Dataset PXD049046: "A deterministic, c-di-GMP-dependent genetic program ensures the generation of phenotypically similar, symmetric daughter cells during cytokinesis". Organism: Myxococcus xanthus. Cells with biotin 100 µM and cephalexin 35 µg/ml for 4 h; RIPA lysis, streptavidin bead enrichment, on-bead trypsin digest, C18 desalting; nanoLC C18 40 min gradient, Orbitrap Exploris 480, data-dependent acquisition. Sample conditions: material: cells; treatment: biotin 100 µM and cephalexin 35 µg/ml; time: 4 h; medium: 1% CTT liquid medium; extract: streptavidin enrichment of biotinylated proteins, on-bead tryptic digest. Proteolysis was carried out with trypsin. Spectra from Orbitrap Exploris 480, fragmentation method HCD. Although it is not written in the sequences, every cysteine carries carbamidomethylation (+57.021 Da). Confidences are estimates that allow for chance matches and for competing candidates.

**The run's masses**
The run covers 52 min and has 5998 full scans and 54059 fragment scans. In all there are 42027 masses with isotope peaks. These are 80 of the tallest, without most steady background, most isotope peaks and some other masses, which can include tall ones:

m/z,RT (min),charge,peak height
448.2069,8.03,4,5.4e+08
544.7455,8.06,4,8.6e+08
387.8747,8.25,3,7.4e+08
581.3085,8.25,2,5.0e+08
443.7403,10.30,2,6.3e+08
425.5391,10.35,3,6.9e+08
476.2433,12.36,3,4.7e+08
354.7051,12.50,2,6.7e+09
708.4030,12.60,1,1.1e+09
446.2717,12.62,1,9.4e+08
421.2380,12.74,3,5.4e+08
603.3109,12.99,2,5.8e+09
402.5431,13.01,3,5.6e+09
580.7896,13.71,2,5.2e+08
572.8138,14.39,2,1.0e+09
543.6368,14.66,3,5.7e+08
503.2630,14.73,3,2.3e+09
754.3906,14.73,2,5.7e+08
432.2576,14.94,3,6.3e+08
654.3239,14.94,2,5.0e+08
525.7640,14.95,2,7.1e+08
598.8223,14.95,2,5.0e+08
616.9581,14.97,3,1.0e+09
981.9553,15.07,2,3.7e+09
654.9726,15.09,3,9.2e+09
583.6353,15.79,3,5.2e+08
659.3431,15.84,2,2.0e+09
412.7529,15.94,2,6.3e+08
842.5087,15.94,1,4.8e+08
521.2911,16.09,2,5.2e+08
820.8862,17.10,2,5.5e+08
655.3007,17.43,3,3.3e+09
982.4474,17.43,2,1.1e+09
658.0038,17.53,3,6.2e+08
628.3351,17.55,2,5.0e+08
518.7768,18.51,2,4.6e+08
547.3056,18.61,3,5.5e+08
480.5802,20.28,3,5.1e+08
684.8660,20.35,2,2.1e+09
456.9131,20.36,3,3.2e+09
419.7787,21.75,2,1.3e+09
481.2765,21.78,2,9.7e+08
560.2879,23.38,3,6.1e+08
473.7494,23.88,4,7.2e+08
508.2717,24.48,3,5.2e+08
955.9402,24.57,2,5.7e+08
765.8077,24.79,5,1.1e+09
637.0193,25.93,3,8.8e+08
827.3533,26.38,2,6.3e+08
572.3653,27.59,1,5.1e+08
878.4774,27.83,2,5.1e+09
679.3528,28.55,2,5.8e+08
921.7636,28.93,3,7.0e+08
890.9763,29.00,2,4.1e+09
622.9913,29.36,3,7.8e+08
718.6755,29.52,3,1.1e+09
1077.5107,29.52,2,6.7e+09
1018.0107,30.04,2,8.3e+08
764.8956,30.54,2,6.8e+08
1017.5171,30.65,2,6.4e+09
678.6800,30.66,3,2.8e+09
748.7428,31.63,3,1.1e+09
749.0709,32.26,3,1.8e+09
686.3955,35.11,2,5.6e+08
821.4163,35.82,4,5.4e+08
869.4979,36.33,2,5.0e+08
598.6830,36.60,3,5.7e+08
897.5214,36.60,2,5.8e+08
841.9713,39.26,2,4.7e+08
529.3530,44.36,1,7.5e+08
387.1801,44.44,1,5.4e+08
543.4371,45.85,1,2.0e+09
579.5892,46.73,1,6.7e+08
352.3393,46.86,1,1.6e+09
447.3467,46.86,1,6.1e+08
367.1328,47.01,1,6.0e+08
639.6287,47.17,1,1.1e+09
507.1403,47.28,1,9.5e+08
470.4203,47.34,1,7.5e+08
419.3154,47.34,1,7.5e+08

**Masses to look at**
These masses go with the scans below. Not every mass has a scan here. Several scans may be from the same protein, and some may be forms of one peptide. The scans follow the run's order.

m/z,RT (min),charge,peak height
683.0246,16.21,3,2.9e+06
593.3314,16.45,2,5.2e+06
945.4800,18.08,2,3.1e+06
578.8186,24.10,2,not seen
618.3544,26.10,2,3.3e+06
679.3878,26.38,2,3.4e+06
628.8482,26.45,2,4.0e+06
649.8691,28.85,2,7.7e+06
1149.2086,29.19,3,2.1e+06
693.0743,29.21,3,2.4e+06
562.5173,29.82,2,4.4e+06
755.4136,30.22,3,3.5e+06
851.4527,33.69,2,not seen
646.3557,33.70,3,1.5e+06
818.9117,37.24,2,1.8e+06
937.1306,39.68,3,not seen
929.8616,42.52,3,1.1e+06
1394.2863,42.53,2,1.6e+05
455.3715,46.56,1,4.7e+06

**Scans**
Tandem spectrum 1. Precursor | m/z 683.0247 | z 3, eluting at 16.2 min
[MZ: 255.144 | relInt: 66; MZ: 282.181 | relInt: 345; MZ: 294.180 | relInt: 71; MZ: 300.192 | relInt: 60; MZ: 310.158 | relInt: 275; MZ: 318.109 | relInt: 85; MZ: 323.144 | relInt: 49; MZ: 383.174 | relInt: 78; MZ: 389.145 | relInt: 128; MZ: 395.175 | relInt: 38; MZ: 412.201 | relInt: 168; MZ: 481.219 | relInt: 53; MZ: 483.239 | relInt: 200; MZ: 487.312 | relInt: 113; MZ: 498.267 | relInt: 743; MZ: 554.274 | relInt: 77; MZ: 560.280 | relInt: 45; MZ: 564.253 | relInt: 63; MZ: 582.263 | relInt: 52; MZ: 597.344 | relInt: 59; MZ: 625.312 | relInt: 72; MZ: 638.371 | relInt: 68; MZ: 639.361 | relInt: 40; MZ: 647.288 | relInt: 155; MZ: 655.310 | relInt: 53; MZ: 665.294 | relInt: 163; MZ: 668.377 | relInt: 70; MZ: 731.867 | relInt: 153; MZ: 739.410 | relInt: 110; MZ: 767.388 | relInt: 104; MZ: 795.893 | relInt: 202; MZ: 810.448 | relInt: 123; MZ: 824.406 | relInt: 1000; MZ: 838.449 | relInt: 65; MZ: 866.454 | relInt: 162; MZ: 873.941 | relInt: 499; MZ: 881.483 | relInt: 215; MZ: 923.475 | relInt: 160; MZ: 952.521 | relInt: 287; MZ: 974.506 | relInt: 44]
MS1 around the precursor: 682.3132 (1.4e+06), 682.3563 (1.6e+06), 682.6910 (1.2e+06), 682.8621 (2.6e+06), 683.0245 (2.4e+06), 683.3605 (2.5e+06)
Interpreted peaks:
y17++ 824.406
y18++ 873.941
b3-H2O+ 282.181
y16++ 795.893
y19++ 923.475
y14++ 731.867
y4+ 487.312
y15++ 767.388
b3+ 300.192
Suggested sequence: VTVVGGAGSNSTAETIDGVRR via the M+1 peak (confidence 0.90)
Protein: 4-hydroxy-tetrahydrodipicolinate synthase (dapA, Q1CZV8)

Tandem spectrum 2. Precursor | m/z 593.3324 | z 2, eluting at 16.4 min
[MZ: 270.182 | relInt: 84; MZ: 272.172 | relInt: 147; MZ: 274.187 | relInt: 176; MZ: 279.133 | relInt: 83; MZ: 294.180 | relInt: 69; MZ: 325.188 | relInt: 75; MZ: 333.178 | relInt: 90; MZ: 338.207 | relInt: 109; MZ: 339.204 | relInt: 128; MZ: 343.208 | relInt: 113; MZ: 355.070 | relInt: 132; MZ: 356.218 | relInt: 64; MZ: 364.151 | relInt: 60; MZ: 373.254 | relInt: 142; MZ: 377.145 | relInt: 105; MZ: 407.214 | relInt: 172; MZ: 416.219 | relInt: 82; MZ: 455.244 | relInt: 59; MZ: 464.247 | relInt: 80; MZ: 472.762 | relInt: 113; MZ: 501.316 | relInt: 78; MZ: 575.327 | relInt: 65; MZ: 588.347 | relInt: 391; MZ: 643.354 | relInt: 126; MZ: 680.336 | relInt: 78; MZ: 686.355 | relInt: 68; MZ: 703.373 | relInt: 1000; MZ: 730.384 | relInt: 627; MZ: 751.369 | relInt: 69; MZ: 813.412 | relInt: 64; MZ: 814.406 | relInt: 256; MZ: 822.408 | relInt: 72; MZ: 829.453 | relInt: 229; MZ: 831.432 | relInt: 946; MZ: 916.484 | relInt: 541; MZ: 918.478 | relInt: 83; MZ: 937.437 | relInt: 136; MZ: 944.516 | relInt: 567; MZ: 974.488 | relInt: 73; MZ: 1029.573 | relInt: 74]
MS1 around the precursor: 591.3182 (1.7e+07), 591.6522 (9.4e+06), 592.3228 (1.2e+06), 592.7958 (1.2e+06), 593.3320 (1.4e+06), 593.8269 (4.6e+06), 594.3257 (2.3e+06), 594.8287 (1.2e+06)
Interpreted peaks:
y7+ 730.384
y9+ 916.484
y8+ 829.453
y2+ 272.172
b4-H2O+ 339.204
y6+ 643.354
y3+ 343.208
b3+ 270.182
y10+ 1029.573
Suggested sequence: GVISVSSNVAPR (confidence 0.99)
Protein: 4-hydroxy-tetrahydrodipicolinate synthase (dapA, Q1CZV8)
Likely interfering peptide: ELLQDSQVVR [z=2] - y2+ 274.187, b3+ 356.218, y3+ 373.254, y4+ 501.316, y5+ 588.347, y6+ 703.373, y7+ 831.432, y8+ 944.516

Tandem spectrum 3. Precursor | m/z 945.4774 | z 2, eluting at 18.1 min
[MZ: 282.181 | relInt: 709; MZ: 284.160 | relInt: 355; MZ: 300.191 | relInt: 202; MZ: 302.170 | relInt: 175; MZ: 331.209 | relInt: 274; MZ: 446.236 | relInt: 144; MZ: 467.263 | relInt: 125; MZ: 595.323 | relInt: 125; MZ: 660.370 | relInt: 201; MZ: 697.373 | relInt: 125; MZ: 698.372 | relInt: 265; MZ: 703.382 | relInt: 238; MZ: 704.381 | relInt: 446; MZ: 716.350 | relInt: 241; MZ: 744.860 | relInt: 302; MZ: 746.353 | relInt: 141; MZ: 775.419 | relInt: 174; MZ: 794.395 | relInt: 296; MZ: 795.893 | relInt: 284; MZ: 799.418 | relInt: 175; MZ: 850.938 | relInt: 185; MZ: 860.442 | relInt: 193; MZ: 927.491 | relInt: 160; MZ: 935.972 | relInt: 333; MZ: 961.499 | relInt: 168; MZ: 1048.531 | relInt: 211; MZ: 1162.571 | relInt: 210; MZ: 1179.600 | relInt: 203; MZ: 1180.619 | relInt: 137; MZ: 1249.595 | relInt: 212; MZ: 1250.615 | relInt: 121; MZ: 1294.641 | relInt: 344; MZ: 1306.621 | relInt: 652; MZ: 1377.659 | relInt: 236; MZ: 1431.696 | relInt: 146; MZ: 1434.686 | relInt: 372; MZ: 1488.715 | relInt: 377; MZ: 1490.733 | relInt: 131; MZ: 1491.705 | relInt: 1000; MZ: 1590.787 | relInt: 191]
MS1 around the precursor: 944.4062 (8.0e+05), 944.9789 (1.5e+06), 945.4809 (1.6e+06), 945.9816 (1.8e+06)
Interpreted peaks:
y16+ 1491.705
b3-H2O+ 282.181
y13+ 1306.621
y15+ 1434.686
y17++ 795.893
y3+ 331.209
y14+ 1377.659
y12+ 1249.595
y10+ 1048.531
y11+ 1162.571
b3+ 300.191
y6+ 660.370
y8+ 860.442
y17+ 1590.787
y9+ 961.499
y4+ 446.236
y16++ 746.353
Suggested sequence: VTVVGGAGSNSTAETIDGVR (confidence 0.99)
Protein: 4-hydroxy-tetrahydrodipicolinate synthase (dapA, Q1CZV8)

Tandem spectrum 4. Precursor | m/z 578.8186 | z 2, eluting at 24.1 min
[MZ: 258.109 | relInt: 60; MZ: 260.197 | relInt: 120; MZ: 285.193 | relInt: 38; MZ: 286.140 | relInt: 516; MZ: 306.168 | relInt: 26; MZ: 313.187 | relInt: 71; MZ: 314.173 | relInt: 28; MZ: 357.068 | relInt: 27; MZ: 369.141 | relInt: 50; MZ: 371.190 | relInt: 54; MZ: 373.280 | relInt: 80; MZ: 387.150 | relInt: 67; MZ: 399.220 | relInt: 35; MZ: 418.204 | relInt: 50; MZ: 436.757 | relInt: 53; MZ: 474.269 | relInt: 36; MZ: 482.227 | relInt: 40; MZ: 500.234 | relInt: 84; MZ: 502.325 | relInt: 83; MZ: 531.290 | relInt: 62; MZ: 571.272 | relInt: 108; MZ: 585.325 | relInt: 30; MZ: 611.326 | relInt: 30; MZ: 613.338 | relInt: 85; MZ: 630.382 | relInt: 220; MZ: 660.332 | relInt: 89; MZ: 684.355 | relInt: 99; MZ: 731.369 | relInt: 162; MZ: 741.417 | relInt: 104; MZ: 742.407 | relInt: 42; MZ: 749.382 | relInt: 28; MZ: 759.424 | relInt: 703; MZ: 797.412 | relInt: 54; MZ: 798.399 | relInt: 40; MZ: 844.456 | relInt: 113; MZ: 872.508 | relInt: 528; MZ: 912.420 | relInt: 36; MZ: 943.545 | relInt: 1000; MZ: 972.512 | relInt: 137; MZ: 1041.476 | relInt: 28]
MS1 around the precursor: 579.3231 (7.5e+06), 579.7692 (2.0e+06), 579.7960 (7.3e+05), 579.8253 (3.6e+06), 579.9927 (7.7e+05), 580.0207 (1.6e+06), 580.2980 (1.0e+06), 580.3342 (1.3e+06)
Interpreted peaks:
y7+ 731.369
y10+ 972.512
y8+ 844.456
y6+ 660.332
b4+ 313.187
y5+ 531.290
y4+ 418.204
a4+ 285.193
Suggested sequence: ALGALAELGDAR (confidence 0.90)
Protein: HEAT repeat domain-containing protein (HNV28_05090, A0A7Y4IES5)
Likely interfering peptide: DVALEQEILK [z=2] - y2+ 260.197, b3+ 286.140, y3+ 373.280, y4+ 502.325, y5+ 630.382, y6+ 759.424, y7+ 872.508, y8+ 943.545

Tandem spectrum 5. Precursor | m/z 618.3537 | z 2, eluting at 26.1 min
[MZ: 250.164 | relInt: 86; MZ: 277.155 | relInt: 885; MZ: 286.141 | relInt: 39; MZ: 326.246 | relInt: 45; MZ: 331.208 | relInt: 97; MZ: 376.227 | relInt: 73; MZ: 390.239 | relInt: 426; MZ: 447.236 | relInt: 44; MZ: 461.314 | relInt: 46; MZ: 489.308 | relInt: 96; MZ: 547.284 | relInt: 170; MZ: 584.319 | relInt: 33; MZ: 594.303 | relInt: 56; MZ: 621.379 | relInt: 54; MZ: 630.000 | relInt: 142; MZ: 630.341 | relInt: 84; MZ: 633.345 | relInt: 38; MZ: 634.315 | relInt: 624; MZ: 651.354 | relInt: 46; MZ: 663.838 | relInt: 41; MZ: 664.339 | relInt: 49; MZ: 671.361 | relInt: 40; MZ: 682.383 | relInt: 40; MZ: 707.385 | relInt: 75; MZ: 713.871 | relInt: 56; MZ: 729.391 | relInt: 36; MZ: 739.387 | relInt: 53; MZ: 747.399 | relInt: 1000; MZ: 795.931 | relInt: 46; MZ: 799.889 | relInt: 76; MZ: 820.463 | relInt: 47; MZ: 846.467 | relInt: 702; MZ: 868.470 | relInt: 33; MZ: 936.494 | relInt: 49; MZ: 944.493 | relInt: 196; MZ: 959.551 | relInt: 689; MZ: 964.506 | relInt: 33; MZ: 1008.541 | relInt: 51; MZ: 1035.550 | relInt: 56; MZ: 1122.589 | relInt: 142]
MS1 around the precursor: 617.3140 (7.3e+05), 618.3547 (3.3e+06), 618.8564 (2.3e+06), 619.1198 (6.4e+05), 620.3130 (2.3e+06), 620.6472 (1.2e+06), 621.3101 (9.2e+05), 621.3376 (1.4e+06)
Interpreted peaks:
y7+ 747.399
b2+ 277.155
y8+ 846.467
y9+ 959.551
y6+ 634.315
b3+ 390.239
y5+ 547.284
y3+ 331.208
b4+ 489.308
a4+ 461.314
int. LVL 326.246
int. EGV 286.141
y7-H2O+ 729.391
Suggested sequence: LYLVLSSEGVR (confidence 0.99)
Protein: Alpha-2-macroglobulin (MXAN_2417, Q1D9N6)

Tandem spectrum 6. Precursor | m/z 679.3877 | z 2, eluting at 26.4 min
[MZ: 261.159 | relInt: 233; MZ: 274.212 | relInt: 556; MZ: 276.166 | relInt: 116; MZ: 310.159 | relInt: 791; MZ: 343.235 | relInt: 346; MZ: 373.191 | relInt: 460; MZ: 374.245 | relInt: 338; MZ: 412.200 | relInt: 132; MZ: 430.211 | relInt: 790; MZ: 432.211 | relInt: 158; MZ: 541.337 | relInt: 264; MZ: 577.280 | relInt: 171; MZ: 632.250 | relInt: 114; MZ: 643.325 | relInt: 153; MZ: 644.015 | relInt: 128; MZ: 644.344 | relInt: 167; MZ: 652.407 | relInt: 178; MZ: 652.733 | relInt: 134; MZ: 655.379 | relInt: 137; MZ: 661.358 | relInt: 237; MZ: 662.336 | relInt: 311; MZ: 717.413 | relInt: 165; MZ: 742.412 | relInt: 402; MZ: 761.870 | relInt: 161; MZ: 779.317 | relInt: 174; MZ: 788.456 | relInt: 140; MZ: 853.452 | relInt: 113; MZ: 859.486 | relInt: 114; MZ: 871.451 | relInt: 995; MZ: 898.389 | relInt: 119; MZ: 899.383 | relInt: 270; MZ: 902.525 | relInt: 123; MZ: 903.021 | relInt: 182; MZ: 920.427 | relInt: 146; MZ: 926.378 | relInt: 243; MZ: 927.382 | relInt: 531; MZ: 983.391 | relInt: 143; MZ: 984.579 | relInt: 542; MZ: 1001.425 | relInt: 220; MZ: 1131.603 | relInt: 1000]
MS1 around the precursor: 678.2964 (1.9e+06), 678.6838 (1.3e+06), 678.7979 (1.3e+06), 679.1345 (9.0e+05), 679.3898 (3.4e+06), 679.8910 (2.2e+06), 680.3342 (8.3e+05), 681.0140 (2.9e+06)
Interpreted peaks:
y10+ 1131.603
y8+ 871.451
y7+ 742.412
y3+ 343.235
b3+ 374.245
y5+ 541.337
y6+ 655.379
y8-H2O+ 853.452
Suggested sequence: LLFIESNPTPVK (confidence 0.99)
Protein: 4-hydroxy-tetrahydrodipicolinate synthase (dapA, Q1CZV8)

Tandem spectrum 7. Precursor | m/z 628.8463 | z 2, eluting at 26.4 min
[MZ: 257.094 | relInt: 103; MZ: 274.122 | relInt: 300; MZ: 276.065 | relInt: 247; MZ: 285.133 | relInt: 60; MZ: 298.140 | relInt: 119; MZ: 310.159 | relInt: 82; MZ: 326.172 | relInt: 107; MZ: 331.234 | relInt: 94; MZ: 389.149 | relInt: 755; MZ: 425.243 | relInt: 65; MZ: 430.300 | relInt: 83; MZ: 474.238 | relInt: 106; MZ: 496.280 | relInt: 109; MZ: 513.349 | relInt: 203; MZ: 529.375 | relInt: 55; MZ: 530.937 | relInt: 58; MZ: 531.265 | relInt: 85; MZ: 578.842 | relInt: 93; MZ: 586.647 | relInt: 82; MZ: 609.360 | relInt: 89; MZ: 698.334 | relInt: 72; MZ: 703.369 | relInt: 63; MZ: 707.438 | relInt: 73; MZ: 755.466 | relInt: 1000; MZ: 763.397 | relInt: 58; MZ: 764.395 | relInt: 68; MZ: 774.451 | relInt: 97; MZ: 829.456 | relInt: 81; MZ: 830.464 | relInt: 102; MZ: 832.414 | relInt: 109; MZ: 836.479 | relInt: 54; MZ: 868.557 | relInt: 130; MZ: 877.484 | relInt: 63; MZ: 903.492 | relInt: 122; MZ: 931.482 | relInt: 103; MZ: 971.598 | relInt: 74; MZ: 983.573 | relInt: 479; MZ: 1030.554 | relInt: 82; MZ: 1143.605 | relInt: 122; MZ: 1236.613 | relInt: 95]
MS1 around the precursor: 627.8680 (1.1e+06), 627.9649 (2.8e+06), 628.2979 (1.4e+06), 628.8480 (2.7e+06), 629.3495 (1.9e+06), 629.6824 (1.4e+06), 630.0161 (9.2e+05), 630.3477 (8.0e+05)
Interpreted peaks:
y7+ 755.466
b3+ 389.149
y9+ 983.573
b2+ 274.122
int. CD 276.065
y8+ 868.557
y10+ 1143.605
int. PEVVA 496.280
int. DIP 326.172
y3+ 331.234
int. PEVVAL 609.360
y4+ 430.300
y5+ 529.375
Suggested sequence: LCDIPEVVALK (confidence 0.99)
Protein: 4-hydroxy-tetrahydrodipicolinate synthase (dapA, Q1CZV8)
Likely interfering peptide: RILLYDEFEGHPLRK [z=3] - y4+ 513.349, b6+ 774.451, y7+ 836.479, b7+ 903.492

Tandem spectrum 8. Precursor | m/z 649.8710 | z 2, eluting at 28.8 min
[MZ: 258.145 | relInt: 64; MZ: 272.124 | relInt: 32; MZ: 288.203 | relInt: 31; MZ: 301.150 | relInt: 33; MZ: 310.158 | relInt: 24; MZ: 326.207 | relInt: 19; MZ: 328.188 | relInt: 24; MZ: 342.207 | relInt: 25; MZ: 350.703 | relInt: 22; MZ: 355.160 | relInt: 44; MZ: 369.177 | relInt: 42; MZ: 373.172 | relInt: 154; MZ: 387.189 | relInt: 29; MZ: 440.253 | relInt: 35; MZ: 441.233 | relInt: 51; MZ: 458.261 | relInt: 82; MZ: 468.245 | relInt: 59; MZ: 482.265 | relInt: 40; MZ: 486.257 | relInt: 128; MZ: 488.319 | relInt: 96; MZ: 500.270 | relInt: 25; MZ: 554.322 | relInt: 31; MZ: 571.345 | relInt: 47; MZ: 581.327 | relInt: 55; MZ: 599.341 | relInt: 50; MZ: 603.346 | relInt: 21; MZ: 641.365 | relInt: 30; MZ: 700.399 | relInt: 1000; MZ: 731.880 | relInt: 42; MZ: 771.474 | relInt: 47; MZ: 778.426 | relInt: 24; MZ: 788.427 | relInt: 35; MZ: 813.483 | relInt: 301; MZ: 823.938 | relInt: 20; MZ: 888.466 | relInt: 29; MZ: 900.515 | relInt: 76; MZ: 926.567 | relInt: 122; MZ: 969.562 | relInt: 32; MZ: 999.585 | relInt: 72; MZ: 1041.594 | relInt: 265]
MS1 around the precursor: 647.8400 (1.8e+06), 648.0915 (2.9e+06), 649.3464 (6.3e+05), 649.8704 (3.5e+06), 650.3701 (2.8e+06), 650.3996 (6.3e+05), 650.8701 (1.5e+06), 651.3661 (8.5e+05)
Interpreted peaks:
y6+ 700.399
y7+ 813.483
y9+ 1041.594
b4+ 373.172
b5+ 486.257
y8+ 926.567
y4+ 488.319
a5+ 458.261
b3+ 258.145
b5-H2O+ 468.245
b6-H2O+ 581.327
b6+ 599.341
a6+ 571.345
b4-H2O+ 355.160
int. GVD 272.124
y2+ 288.203
int. VDL 328.188
y6++ 350.703
y5+ 603.346
Suggested sequence: TGVDLLPDTVLR (confidence 0.99)
Protein: 4-hydroxy-tetrahydrodipicolinate synthase (dapA, Q1CZV8)

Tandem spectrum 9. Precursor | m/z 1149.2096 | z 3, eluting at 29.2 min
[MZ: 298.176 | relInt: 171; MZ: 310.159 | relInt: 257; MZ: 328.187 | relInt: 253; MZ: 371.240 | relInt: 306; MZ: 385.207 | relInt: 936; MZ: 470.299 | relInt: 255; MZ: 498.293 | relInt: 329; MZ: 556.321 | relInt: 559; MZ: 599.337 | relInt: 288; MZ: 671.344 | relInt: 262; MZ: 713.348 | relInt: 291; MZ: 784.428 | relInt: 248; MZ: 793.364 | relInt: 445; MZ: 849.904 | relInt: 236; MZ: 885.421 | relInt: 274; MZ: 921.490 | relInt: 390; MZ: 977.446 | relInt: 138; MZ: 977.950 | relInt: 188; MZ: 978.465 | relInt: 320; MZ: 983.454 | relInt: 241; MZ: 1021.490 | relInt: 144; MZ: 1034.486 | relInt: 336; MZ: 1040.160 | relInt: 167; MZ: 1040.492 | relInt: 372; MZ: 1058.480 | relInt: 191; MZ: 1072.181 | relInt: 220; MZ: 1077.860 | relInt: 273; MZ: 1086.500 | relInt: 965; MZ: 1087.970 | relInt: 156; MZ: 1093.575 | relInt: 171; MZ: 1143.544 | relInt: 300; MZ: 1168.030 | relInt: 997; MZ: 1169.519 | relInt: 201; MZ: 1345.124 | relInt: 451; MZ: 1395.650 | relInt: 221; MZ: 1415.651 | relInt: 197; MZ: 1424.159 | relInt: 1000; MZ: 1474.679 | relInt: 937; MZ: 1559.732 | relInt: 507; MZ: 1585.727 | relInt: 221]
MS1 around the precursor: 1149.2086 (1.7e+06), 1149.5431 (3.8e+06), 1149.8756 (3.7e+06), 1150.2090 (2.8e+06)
Interpreted peaks:
y24++ 1424.159
y21++ 1168.030
y20++ 1086.500
y25++ 1474.679
b4+ 385.207
y5+ 556.321
y27++ 1559.732
y22++ 1345.124
y14++ 793.364
y8+ 921.490
b5+ 498.293
y3+ 371.240
precursor-NH3+++ 1143.544
y13++ 713.348
b6+ 599.337
y16++ 885.421
y6+ 671.344
a5+ 470.299
b3+ 328.187
y7+ 784.428
y15++ 849.904
y14+ 1585.727
y23++ 1395.650
y24-NH3++ 1415.651
y18++ 977.950
b9-H2O+ 1093.575
Suggested sequence: DVLGLTGTK[Biotin]YGCGQALCGSCTVHLDGQPVR (confidence 0.90)
Protein: (2Fe-2S)-binding protein (BHS09_23925, A0AAE6G7Q8)

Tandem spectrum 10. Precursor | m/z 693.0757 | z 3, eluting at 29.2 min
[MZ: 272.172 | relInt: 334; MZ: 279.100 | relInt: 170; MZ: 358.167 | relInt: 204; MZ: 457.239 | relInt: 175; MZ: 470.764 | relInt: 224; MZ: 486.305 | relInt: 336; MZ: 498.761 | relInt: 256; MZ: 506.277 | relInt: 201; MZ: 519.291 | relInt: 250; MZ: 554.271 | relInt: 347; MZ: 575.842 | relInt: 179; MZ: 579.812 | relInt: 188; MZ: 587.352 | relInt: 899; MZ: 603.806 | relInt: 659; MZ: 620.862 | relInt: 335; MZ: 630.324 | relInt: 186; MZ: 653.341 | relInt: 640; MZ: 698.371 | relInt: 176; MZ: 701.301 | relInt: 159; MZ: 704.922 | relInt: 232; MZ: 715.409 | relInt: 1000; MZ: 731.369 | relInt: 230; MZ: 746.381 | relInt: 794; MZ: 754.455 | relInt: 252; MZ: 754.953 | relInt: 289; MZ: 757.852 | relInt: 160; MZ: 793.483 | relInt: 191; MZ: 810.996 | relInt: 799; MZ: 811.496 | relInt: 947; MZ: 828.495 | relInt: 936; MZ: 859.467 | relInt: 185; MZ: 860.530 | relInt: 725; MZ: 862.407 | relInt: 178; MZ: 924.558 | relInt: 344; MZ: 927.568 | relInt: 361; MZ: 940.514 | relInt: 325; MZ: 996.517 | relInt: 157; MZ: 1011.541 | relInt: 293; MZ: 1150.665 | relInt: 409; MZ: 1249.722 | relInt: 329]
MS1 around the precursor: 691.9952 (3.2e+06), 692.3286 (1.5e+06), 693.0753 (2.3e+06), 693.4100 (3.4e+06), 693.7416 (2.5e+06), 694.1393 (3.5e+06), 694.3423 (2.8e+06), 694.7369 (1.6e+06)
Interpreted peaks:
y6+ 715.409
y14++ isotope 811.496
y7+ 828.495
y5+ 587.352
y14++ 810.996
y15++ 860.530
b11+ 1150.665
y8+ 927.568
y16++ 924.558
y4+ 486.305
y2+ 272.172
b12+ 1249.722
b9+ 940.514
y13++ isotope 754.953
y13++ 754.455
b10++ 519.291
y12++ 704.922
b9++ 470.764
b4+ 358.167
b5+ 457.239
Suggested sequence: ASAQVLVRDPLVLQTTLPR (confidence 0.99)
Protein: Alpha-2-macroglobulin (MXAN_2417, Q1D9N6)

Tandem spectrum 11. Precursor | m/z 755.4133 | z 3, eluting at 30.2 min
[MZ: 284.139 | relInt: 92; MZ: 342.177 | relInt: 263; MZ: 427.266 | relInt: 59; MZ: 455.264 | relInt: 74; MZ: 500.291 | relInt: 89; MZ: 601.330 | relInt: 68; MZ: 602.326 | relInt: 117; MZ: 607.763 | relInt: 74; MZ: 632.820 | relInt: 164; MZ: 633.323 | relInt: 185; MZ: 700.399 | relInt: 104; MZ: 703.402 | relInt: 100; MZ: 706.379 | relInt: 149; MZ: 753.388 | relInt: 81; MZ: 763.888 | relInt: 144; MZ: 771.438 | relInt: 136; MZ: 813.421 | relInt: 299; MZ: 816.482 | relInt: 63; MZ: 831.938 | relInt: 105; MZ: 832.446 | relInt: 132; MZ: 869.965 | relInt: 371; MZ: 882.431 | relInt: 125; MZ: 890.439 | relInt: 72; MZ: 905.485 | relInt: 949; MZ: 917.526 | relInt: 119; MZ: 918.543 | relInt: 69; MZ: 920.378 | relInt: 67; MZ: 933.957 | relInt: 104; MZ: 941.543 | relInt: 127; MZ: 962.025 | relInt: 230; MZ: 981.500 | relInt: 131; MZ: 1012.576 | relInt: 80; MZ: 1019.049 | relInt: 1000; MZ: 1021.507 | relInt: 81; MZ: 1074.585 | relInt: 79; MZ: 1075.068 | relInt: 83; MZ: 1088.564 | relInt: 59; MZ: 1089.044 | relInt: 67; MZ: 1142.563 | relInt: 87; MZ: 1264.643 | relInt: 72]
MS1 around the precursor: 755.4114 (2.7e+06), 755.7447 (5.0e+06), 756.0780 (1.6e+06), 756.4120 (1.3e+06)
Interpreted peaks:
y18++ 1019.049
y16++ 905.485
y15++ 869.965
y14++ 813.421
b3+ 342.177
y17++ 962.025
y12++ 706.379
y13++ 763.888
y5+ 602.326
y10+ 1142.563
b4+ 455.264
a4+ 427.266
Suggested sequence: VQNIALVDRLPAGWEIENAR (confidence 0.90)
Protein: Alpha-2-macroglobulin (MXAN_2417, Q1D9N6)
Likely interfering peptide: VEGDVKLPQSVVAGIAVTPLDR [z=3] - y5+ 601.330, y6+ 700.399, y7+ 771.438, y9+ 941.543, y10+ 1012.576

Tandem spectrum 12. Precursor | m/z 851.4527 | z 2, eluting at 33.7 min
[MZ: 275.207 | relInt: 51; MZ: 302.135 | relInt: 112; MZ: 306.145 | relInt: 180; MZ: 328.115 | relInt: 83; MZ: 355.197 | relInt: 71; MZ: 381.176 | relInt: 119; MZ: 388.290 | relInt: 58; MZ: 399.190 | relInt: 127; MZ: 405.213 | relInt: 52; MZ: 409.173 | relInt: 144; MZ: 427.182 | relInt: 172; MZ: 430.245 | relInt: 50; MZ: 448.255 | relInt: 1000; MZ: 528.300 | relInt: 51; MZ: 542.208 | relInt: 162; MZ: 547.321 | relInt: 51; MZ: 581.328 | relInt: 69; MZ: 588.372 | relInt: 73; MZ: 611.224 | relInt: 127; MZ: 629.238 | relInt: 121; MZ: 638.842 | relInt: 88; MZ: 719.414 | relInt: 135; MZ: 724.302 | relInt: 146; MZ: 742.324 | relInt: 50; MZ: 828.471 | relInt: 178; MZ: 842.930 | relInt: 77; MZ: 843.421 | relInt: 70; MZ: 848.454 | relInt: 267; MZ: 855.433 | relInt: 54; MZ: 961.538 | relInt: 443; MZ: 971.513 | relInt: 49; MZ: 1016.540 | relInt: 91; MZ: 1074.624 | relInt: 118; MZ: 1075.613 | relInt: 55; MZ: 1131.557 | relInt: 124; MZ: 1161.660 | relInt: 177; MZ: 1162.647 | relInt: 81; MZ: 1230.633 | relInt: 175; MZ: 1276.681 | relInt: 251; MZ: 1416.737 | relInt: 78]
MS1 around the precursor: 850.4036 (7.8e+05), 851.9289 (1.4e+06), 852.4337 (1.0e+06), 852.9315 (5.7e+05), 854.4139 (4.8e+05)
Interpreted peaks:
y7+ 828.471
y11+ 1230.633
y10+ 1131.557
y9+ 1016.540
y13+ 1416.737
precursor-NH3++ 842.930
b4-H2O+ 355.197
Suggested sequence: ATISVVDGMPIVWASR (confidence 0.90)
Protein: Glycosyl transferase (BHS09_37275, A0AAE6KW40)

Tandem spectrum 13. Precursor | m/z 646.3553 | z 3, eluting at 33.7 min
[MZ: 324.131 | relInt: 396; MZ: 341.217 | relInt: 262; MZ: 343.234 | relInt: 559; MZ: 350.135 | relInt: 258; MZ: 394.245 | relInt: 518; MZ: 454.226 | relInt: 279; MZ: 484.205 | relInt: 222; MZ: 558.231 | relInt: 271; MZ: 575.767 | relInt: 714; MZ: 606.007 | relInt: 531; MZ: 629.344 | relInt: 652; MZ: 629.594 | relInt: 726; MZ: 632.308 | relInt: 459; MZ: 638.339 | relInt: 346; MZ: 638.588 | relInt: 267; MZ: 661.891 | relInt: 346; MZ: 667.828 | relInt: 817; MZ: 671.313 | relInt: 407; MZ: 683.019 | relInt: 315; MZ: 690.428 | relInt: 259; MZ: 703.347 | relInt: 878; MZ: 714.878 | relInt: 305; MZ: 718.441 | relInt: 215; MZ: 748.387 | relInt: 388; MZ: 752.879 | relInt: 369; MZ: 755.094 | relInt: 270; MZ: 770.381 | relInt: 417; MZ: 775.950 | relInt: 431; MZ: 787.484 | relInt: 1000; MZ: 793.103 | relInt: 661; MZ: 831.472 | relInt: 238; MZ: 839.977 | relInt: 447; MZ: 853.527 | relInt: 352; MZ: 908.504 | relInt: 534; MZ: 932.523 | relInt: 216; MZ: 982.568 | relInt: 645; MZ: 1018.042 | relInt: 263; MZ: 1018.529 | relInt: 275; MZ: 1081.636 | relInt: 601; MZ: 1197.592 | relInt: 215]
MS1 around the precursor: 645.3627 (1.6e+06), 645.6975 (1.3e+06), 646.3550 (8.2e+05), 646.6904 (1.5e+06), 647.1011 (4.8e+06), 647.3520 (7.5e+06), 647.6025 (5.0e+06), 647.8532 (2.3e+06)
Interpreted peaks:
y7+ 787.484
y7++ 394.245
y14++ 714.878
b3+ 341.217
y6+ 690.428
Suggested sequence: LQVPAPGVDDSAPFALIAR (confidence 0.60)
Protein: Alpha-2-macroglobulin (MXAN_2417, Q1D9N6), if the peptide is right
Likely interfering peptide: AHDYALVHQDIAAVVEASRPVPVK [z=4] - b3+ 324.131, y3+ 343.234, b5+ 558.231, b6+ 671.313, b7+ 770.381, y8+ 853.527, y9+ 982.568, y10+ 1081.636

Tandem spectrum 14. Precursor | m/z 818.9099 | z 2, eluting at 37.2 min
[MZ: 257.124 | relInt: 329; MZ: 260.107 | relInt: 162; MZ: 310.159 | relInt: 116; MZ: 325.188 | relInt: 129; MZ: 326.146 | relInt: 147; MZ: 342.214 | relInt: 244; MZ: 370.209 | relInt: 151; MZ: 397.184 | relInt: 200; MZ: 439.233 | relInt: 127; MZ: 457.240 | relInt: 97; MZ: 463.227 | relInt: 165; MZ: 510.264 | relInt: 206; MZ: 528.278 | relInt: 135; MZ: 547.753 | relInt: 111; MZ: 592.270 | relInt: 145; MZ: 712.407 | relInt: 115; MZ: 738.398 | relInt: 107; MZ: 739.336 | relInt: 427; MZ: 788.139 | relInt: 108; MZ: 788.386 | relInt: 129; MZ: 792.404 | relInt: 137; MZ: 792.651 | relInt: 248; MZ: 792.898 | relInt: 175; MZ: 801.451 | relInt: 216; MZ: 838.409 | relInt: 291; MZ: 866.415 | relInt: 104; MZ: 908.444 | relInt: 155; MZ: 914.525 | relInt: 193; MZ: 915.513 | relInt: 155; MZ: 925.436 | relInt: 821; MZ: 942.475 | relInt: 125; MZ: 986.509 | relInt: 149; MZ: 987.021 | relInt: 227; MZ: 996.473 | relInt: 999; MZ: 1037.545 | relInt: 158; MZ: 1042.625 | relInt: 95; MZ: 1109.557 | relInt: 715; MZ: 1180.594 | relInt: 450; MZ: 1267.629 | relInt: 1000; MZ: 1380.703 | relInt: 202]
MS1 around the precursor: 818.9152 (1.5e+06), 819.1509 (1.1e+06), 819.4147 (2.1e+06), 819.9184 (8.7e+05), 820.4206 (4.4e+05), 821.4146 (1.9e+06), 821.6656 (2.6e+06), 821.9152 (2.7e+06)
Interpreted peaks:
y13+ 1267.629
y10+ 996.473
y9+ 925.436
y11+ 1109.557
y12+ 1180.594
y7+ 739.336
b4+ 257.124
y8+ 838.409
a5+ 342.214
b7-H2O+ 510.264
y14+ 1380.703
y5+ 463.227
b5+ 370.209
y6+ 592.270
b7+ 528.278
b6-H2O+ 439.233
b6+ 457.240
Suggested sequence: GAGALSALASVFESGSGR (confidence 0.90)
Protein: Alpha-2-macroglobulin (MXAN_2417, Q1D9N6)

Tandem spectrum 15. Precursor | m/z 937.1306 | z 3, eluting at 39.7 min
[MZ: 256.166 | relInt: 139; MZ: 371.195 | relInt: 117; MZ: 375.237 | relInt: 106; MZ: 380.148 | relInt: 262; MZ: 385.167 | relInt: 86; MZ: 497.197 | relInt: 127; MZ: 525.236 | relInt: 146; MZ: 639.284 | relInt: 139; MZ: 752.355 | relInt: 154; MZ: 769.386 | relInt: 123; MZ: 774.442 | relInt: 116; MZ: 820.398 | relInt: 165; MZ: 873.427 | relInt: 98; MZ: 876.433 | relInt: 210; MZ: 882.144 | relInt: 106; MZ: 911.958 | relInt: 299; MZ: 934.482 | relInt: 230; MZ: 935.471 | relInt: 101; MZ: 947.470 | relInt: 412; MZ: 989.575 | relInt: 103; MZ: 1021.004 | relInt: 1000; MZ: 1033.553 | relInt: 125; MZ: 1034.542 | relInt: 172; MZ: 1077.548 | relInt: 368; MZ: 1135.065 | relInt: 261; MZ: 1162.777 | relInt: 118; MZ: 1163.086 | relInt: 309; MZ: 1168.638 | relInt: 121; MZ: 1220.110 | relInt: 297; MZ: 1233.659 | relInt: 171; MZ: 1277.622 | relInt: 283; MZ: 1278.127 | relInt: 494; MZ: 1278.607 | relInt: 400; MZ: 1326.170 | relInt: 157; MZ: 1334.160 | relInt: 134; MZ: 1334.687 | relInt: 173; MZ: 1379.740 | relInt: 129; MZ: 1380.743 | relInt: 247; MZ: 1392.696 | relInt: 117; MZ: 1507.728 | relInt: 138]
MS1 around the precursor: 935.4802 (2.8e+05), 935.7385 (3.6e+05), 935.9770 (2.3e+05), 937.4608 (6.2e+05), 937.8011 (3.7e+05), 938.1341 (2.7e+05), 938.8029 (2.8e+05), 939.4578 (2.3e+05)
Interpreted peaks:
y18++ 1021.004
y23++ isotope 1278.127
y17++ 947.470
y19++ 1077.548
y21++ 1163.086
y16++ 911.958
y22++ 1220.110
y23++ 1277.622
y8+ 934.482
y15++ 876.433
b8-NH3+ 752.355
b6-NH3+ 525.236
b3+ 256.166
b7-NH3+ 639.284
y13+ 1507.728
y24++ 1334.160
y9+ 1033.553
b8+ 769.386
y12+ 1392.696
b4+ 371.195
y7+ 774.442
y3+ 375.237
Suggested sequence: AALDNGNIFAALMDACKVCTLGQLSR (confidence 0.99)
Protein: Fused isobutyryl-CoA mutase (icmF, Q1DA41)

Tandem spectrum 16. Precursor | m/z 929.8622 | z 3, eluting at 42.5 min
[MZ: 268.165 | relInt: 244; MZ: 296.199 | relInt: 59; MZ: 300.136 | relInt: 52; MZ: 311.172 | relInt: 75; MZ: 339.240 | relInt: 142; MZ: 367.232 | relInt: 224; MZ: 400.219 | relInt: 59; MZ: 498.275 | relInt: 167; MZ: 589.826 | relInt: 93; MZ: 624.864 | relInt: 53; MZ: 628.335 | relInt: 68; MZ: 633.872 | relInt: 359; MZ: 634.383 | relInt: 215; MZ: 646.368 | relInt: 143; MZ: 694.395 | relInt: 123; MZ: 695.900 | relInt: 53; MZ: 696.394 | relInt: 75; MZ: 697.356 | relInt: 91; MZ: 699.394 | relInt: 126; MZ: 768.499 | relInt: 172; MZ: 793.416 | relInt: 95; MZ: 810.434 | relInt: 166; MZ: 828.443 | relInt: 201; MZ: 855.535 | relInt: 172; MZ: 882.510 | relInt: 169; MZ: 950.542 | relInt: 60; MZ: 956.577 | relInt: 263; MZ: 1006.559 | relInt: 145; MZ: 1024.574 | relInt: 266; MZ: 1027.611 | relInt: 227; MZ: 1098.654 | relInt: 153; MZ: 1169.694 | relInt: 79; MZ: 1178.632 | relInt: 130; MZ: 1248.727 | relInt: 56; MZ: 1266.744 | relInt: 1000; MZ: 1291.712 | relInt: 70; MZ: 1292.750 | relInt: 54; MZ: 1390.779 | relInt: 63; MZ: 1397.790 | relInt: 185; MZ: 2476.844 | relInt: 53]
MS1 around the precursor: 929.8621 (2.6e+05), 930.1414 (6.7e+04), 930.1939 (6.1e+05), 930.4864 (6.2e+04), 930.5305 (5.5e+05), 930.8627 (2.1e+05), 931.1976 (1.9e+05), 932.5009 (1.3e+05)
Interpreted peaks:
y13+ 1266.744
y13++ 633.872
b10+ 1024.574
y9+ 956.577
int. PGL 268.165
y10+ 1027.611
int. VPGL 367.232
b8+ 828.443
y14+ 1397.790
y7+ 768.499
y8+ 855.535
y18++ 882.510
int. PGLVM 498.275
b8-H2O+ 810.434
y11+ 1098.654
b10-H2O+ 1006.559
b12+ 1178.632
y14++ 699.394
b7-H2O+ 697.356
y12+ 1169.694
int. PAAA 311.172
b13+ 1291.712
b6+ 628.335
b14+ 1390.779
int. TLNA 400.219
b3-H2O+ 296.199
y13-H2O+ 1248.727
y13-H2O++ 624.864
int. MPA 300.136
Suggested sequence: VTLNAESLPVPGLVMPAAATSPLQLLGK (confidence 0.90)
Protein: Alpha-2-macroglobulin (MXAN_2417, Q1D9N6)

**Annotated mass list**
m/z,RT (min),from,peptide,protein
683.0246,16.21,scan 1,VTVVGGAGSNSTAETIDGVRR via the M+1 peak,dapA
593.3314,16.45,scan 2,GVISVSSNVAPR,dapA
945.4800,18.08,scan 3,VTVVGGAGSNSTAETIDGVR,dapA
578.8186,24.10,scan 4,ALGALAELGDAR,HEAT repeat domain-containing protein (A0A7Y4IES5)
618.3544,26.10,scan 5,LYLVLSSEGVR,Alpha-2-macroglobulin (Q1D9N6)
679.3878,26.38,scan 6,LLFIESNPTPVK,dapA
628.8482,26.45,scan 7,LCDIPEVVALK,dapA
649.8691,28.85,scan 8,TGVDLLPDTVLR,dapA
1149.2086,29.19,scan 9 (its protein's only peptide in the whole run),DVLGLTGTK[Biotin]YGCGQALCGSCTVHLDGQPVR,(2Fe-2S)-binding protein (A0AAE6G7Q8) (rests on one peptide)
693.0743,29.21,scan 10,ASAQVLVRDPLVLQTTLPR,Alpha-2-macroglobulin (Q1D9N6)
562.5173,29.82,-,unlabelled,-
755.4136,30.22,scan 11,VQNIALVDRLPAGWEIENAR,Alpha-2-macroglobulin (Q1D9N6)
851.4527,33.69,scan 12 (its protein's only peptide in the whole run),ATISVVDGMPIVWASR,Glycosyl transferase (A0AAE6KW40) (rests on one peptide)
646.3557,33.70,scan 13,LQVPAPGVDDSAPFALIAR (uncertain),"Alpha-2-macroglobulin (Q1D9N6), if the peptide is right"
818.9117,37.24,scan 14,GAGALSALASVFESGSGR,Alpha-2-macroglobulin (Q1D9N6)
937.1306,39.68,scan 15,AALDNGNIFAALMDACKVCTLGQLSR,icmF
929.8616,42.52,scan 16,VTLNAESLPVPGLVMPAAATSPLQLLGK,Alpha-2-macroglobulin (Q1D9N6)
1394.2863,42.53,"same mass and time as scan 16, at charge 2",VTLNAESLPVPGLVMPAAATSPLQLLGK,Alpha-2-macroglobulin (Q1D9N6)
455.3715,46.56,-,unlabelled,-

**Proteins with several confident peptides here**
- Scans 1, 2, 3, 6, 7 and 8: 6 peptides of 4-hydroxy-tetrahydrodipicolinate synthase (dapA, Q1CZV8). These scans cover residues 72-92, 141-163, 203-214 and 244-255 of its 295 residues.
- Scans 5, 10, 11, 14 and 16: 5 peptides of Alpha-2-macroglobulin (MXAN_2417, Q1D9N6). These scans cover residues 831-848, 1248-1266, 1292-1319, 1742-1752 and 1805-1824 of its 1913 residues. Scan 13 may belong here too.